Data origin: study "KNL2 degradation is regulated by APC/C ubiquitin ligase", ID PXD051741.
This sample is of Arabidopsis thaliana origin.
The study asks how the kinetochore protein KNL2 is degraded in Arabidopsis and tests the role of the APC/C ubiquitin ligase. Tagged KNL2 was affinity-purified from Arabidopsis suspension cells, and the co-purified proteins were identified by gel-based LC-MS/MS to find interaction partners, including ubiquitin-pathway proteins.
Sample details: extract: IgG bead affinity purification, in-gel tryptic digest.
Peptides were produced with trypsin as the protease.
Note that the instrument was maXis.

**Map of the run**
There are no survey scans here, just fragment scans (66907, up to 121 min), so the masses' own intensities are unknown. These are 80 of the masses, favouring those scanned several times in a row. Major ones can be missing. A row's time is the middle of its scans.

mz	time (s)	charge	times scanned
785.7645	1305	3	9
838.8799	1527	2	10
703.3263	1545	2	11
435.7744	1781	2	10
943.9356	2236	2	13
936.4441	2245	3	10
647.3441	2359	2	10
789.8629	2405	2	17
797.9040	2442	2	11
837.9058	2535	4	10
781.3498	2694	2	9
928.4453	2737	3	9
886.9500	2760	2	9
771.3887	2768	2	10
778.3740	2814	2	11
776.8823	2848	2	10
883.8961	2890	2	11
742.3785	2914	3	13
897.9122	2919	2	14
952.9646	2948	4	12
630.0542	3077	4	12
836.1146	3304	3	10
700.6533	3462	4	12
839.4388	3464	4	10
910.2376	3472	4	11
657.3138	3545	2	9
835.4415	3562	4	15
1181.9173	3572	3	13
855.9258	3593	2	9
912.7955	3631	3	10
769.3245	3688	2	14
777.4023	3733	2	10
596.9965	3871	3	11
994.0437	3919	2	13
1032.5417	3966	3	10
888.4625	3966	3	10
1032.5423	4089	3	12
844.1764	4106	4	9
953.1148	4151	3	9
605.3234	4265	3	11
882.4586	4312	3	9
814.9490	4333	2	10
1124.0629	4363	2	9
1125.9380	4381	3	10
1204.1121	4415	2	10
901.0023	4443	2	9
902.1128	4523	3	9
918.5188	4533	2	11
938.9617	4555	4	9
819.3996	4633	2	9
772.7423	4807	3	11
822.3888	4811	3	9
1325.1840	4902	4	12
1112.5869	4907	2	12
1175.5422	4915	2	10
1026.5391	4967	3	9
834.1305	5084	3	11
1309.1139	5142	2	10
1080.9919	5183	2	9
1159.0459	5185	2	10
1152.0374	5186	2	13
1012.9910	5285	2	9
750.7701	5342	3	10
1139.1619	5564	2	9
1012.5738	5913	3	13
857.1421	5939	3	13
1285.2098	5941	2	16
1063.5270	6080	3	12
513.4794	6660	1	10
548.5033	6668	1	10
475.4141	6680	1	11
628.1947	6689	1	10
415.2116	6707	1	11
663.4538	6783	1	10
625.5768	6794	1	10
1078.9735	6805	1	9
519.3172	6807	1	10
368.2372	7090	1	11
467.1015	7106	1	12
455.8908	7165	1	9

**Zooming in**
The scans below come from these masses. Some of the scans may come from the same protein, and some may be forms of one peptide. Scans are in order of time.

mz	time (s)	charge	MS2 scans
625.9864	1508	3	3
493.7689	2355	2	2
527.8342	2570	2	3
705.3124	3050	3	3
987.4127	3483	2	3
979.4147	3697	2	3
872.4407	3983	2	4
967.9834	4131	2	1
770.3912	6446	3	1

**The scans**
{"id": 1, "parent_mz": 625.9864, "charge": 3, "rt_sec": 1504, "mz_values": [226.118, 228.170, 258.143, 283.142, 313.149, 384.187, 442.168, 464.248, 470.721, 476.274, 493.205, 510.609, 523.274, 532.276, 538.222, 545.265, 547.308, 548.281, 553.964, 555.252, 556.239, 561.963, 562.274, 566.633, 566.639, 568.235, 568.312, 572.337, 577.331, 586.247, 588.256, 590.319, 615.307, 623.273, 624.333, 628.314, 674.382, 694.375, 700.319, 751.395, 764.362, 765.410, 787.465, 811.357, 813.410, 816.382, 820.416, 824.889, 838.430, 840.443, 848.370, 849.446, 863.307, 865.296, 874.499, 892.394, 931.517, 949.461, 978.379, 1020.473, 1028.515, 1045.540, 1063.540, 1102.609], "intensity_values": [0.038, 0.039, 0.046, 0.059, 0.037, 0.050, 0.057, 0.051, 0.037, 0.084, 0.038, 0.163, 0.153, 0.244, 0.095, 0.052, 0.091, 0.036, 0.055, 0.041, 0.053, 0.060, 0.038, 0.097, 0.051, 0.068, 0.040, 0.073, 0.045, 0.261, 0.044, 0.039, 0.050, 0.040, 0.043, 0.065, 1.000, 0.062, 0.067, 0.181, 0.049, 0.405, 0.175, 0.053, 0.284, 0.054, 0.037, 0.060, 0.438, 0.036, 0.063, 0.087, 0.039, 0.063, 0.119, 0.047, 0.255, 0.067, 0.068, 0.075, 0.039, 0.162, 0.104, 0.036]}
Best candidate: VKPGQTSDPQSGFATVEK (0.90)
Source protein: SART-1 family protein DOT2 (DOT2, Q9LFE0)
Fragment matches: 228.170 b_2, 258.143 y_2-H2O, 283.142 int. PGQ, 313.149 int. PQS, 384.187 int. PGQT, 476.274 y_4, 523.274 y_10-H2O++, 532.276 y_10++, 547.308 y_5, 586.247 int. PGQTSD, 694.375 y_6, 751.395 y_7, 813.410 b_8, 816.382 y_16-NH3++, 820.416 y_8-H2O, 824.889 y_16++, 838.430 y_8, 949.461 y_9-NH3, 1045.540 y_10-H2O, 1063.540 y_10

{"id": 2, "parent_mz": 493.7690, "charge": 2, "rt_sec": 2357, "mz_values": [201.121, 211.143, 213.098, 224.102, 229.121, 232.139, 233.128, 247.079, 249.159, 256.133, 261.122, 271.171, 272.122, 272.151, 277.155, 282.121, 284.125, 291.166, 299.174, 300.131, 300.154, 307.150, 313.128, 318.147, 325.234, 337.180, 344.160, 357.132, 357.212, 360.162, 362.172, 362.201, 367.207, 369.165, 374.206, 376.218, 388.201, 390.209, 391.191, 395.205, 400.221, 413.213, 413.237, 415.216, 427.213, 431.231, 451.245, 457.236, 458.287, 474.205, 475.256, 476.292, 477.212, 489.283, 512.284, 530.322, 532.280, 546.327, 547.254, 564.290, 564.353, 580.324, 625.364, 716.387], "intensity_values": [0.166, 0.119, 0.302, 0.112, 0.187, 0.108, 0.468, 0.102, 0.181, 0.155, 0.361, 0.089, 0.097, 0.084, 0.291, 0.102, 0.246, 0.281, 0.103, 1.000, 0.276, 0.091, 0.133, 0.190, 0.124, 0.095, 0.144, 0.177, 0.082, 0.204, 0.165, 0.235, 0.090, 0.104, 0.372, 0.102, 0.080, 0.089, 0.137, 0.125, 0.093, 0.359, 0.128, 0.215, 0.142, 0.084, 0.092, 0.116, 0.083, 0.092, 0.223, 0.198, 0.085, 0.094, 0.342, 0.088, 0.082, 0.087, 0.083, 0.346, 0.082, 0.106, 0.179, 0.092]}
Best candidate: TPYLVLSGH (0.99)
Source protein: SART-1 family protein DOT2 (DOT2, Q9LFE0)
Fragment matches: 213.098 y_2, 282.121 y_3-H2O, 300.131 y_3, 344.160 b_3-H2O, 357.212 int. VLSG, 362.172 b_3, 374.206 int. PYL, 395.205 y_4-H2O, 413.213 y_4, 475.256 b_4, 512.284 y_5, 625.364 y_6

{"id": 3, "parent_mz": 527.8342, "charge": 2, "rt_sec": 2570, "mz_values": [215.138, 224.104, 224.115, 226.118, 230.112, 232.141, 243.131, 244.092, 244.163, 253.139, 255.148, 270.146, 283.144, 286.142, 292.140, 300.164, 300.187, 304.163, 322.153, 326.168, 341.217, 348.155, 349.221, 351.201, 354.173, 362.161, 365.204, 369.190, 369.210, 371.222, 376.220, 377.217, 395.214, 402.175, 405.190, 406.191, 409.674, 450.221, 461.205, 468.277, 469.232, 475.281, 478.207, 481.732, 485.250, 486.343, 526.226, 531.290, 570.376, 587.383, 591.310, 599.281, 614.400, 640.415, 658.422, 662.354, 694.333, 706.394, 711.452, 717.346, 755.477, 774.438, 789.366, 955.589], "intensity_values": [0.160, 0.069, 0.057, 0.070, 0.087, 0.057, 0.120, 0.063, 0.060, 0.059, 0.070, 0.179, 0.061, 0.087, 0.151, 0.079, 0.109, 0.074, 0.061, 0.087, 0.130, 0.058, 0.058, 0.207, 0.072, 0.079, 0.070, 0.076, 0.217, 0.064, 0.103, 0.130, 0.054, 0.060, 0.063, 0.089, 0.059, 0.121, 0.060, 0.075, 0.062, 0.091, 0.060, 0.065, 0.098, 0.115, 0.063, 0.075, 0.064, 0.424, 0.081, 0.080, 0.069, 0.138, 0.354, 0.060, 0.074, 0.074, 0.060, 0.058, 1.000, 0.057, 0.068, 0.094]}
Best candidate: VSIPATVVLR (0.99)
Source protein: hypothetical protein (AT9943_LOCUS19289, A0A7G2FEZ6)
Fragment matches: 270.146 int. PAT, 300.187 b_3, 369.210 int. SIPA, 468.277 b_5, 486.343 y_4, 587.383 y_5, 640.415 y_6-H2O, 658.422 y_6, 755.477 y_7, 955.589 y_9

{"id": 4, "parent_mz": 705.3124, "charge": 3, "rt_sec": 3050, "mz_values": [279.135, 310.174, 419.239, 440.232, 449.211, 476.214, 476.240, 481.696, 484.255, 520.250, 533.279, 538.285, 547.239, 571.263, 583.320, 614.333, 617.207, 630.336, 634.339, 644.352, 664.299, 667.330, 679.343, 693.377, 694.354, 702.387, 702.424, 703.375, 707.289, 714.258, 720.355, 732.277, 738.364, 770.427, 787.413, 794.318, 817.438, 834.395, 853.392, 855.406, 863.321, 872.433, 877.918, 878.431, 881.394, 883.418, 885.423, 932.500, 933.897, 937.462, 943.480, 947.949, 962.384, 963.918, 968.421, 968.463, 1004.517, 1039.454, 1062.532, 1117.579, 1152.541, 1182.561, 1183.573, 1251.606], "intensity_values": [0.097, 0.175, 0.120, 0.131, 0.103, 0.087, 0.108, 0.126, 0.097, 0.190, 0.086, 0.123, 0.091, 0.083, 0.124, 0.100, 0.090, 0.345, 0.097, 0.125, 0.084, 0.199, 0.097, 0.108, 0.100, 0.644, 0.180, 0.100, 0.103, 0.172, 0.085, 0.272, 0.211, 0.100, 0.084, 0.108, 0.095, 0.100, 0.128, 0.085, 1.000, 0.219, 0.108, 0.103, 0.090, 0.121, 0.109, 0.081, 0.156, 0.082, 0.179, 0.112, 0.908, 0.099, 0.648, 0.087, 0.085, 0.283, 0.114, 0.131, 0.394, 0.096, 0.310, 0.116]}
Best candidate: RDEDESMVLADDAEDLYK (0.99)
Source protein: SART-1 family protein DOT2 (DOT2, Q9LFE0)
Fragment matches: 310.174 y_2, 481.696 b_8++, 538.285 y_4, 667.330 y_5, 720.355 y_6-H2O, 732.277 b_6, 738.364 y_6, 853.392 y_7, 863.321 b_7, 962.384 b_8, 968.421 y_8, 1039.454 y_9, 1152.541 y_10, 1251.606 y_11

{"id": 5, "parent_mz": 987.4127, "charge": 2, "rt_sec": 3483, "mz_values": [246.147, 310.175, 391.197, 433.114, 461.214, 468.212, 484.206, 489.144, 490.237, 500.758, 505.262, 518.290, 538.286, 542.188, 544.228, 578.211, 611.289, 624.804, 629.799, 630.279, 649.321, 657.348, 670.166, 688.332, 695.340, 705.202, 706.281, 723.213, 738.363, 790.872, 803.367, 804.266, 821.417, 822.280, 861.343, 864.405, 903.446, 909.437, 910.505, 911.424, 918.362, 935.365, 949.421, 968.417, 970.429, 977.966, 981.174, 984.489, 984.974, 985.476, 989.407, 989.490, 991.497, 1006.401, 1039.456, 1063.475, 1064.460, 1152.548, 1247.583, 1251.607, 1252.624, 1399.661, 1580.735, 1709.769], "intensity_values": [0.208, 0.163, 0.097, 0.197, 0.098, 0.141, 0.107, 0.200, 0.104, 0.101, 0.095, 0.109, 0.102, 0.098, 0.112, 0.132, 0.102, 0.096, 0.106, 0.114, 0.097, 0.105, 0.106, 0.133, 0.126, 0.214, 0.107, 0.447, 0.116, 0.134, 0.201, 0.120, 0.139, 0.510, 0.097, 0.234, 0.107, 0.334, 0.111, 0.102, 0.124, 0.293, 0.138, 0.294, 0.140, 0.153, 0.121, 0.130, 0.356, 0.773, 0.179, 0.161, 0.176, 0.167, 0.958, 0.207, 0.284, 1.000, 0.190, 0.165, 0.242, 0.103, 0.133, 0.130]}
Relative to scan 4, the neutral mass is about 140.10 Da lighter. Shared peaks include that scan's y_2, y_4, y_6, y_8, y_9, y_10 and y_11. Shifted by that mass: scan 4's b_7 to 723.213 (b_6 here), b_8 to 822.280 (b_7 here).
Best candidate: DEDESM(+15.99)VLADDAEDLYK (0.99)
Source protein: SART-1 family protein DOT2 (DOT2, Q9LFE0)
Fragment matches: 310.175 y_2, 489.144 b_4, 538.286 y_4, 649.321 y_5-H2O, 705.202 b_6-H2O, 723.213 b_6, 738.363 y_6, 804.266 b_7-H2O, 822.280 b_7, 935.365 b_8, 968.417 y_8, 1006.401 b_9, 1039.456 y_9, 1152.548 y_10, 1251.607 y_11

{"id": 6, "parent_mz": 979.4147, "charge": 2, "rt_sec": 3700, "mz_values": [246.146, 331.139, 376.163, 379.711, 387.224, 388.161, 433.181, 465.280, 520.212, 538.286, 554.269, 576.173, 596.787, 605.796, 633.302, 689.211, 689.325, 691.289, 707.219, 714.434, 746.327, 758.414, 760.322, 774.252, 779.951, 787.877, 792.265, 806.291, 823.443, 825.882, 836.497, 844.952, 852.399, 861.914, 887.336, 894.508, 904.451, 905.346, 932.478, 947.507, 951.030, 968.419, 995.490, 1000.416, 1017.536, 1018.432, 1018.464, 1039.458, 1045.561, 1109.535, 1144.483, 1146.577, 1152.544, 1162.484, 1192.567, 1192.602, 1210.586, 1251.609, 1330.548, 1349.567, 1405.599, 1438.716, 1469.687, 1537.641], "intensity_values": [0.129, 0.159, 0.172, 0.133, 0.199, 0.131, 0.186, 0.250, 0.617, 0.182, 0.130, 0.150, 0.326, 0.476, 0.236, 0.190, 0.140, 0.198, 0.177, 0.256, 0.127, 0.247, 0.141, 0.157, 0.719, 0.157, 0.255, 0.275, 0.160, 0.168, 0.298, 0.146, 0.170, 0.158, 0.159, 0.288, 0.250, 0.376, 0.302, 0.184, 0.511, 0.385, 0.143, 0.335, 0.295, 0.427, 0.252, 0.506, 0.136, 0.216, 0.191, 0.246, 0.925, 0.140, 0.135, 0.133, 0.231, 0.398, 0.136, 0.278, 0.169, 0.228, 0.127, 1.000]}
Compared with scan 5, the neutral mass is about 16.00 Da lighter. Shared peaks include scan 5's y_4, y_8, y_9, y_10 and y_11. Shifted by that mass: scan 5's b_6 to 707.219, b_7 to 806.291.
Best candidate: DEDESMVLADDAEDLYK (0.90)
Source protein: SART-1 family protein DOT2 (DOT2, Q9LFE0)
Fragment matches: 538.286 y_4, 576.173 b_5, 689.211 b_6-H2O, 707.219 b_6, 806.291 b_7, 968.419 y_8, 1039.458 y_9, 1152.544 y_10, 1251.609 y_11, 1469.687 y_13

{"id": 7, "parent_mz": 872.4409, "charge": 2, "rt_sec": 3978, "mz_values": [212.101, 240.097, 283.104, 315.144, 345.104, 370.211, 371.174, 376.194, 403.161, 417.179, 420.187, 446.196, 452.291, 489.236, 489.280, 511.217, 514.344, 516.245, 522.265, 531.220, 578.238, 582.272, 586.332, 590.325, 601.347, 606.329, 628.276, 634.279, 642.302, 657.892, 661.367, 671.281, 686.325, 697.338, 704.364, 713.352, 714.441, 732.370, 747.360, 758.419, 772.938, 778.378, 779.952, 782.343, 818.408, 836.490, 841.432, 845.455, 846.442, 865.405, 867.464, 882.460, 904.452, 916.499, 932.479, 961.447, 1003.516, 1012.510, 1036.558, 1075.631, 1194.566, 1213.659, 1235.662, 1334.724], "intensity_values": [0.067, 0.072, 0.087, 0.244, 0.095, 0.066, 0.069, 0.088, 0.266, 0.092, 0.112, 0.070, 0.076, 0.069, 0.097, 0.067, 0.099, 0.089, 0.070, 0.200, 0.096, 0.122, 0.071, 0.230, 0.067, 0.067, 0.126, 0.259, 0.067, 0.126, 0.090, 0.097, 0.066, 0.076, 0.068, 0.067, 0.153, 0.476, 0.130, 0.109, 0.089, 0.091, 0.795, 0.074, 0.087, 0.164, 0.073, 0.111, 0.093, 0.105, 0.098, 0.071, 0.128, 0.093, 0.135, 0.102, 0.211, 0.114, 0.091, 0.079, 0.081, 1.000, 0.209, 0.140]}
Best candidate: SEWQPLSAIPELMSR (0.99)
Source protein: a variant or close relative of hypothetical protein (AT9943_LOCUS19289, A0A7G2FEZ6)
Fragment matches: 403.161 b_3, 531.220 b_4, 628.276 b_5, 732.370 y_6, 845.455 y_7, 916.499 y_8, 1003.516 y_9, 1012.510 b_9, 1213.659 y_11

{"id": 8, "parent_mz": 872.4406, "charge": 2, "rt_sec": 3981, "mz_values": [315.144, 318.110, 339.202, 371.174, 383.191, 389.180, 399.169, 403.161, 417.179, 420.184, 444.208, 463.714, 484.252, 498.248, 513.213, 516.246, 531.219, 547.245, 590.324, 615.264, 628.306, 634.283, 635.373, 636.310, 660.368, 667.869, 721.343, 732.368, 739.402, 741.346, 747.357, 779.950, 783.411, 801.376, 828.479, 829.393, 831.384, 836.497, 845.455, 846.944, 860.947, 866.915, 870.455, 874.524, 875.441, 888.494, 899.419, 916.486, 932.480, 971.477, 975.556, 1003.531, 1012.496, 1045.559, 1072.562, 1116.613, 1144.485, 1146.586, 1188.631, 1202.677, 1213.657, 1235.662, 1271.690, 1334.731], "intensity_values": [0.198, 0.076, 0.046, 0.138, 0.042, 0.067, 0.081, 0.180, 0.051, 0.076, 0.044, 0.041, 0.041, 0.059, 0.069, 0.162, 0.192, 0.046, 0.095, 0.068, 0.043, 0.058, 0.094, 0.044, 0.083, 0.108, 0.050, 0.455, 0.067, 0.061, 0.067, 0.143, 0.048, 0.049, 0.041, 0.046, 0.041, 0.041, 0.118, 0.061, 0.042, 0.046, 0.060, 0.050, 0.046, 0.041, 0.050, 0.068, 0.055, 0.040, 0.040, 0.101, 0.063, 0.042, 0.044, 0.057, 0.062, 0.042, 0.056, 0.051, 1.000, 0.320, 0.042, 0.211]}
The same precursor as scan 7 and at about the same time. Recurring here: scan 7's b_3, b_4, b_9, y_6, y_7, y_8, y_9 and y_11.
Best candidate: SEWQPLSAIPELMSR (0.99)
Source protein: a variant or close relative of hypothetical protein (AT9943_LOCUS19289, A0A7G2FEZ6)
Fragment matches: 339.202 int. QPL, 403.161 b_3, 513.213 b_4-H2O, 531.219 b_4, 732.368 y_6, 741.346 b_6, 845.455 y_7, 899.419 b_8, 916.486 y_8, 1003.531 y_9, 1012.496 b_9, 1116.613 y_10, 1213.657 y_11

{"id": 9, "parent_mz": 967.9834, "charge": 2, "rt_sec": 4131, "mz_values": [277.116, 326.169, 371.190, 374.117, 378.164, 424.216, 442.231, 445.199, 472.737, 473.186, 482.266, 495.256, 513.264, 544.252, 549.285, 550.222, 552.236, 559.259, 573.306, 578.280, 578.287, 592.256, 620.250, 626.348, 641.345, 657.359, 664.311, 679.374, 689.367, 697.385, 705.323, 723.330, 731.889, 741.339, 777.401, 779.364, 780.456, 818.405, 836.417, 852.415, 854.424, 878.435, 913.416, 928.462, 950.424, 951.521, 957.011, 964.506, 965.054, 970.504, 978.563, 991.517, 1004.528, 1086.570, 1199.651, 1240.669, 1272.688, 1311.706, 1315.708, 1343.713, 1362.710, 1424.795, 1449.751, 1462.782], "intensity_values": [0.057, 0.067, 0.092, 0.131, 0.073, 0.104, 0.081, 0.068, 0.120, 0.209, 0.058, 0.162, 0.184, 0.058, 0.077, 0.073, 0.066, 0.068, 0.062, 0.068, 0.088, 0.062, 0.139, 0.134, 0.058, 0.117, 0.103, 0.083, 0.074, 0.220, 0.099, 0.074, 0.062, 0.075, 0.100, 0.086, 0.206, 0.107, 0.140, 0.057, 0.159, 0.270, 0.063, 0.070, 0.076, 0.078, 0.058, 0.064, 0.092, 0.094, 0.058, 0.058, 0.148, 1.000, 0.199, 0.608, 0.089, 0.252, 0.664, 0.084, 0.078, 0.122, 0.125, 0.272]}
Best candidate: EDEVFPTINILDTSVDK (0.90)
Source protein: hypothetical protein (AT9943_LOCUS19289, A0A7G2FEZ6)
Fragment matches: 374.117 b_3, 473.186 b_4, 549.285 y_5, 592.256 a_5, 620.250 b_5, 664.311 y_6, 731.889 y_13++, 777.401 y_7, 913.416 b_8-H2O, 1004.528 y_9, 1315.708 y_12, 1462.782 y_13

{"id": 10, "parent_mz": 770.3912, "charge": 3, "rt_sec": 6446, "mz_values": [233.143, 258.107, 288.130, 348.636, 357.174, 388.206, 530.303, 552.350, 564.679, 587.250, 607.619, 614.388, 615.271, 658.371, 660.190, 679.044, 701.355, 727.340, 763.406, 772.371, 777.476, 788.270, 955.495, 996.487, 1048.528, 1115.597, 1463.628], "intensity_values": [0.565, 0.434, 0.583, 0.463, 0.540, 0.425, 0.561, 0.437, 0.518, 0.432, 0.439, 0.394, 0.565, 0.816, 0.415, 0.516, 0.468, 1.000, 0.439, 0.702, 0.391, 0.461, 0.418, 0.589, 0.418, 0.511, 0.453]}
Best candidate: no reliable match

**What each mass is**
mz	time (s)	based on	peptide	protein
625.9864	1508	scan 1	VKPGQTSDPQSGFATVEK	DOT2
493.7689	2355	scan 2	TPYLVLSGH	DOT2
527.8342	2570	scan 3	VSIPATVVLR	hypothetical protein (A0A7G2FEZ6)
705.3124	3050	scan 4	RDEDESMVLADDAEDLYK	DOT2
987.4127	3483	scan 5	DEDESM(+15.99)VLADDAEDLYK	DOT2
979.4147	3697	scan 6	DEDESMVLADDAEDLYK	DOT2
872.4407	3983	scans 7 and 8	SEWQPLSAIPELMSR	a variant or close relative of hypothetical protein (A0A7G2FEZ6)
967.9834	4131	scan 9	EDEVFPTINILDTSVDK	hypothetical protein (A0A7G2FEZ6)
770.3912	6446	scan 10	not assigned	-

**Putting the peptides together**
- Scans 1, 2, 4, 5 and 6: 4 peptides of SART-1 family protein DOT2 (DOT2, Q9LFE0). These scans cover residues 477-494 and 755-781 of its 820 residues.
- Scans 3, 7, 8 and 9: 3 peptides of hypothetical protein (AT9943_LOCUS19289, A0A7G2FEZ6) or of its close relatives.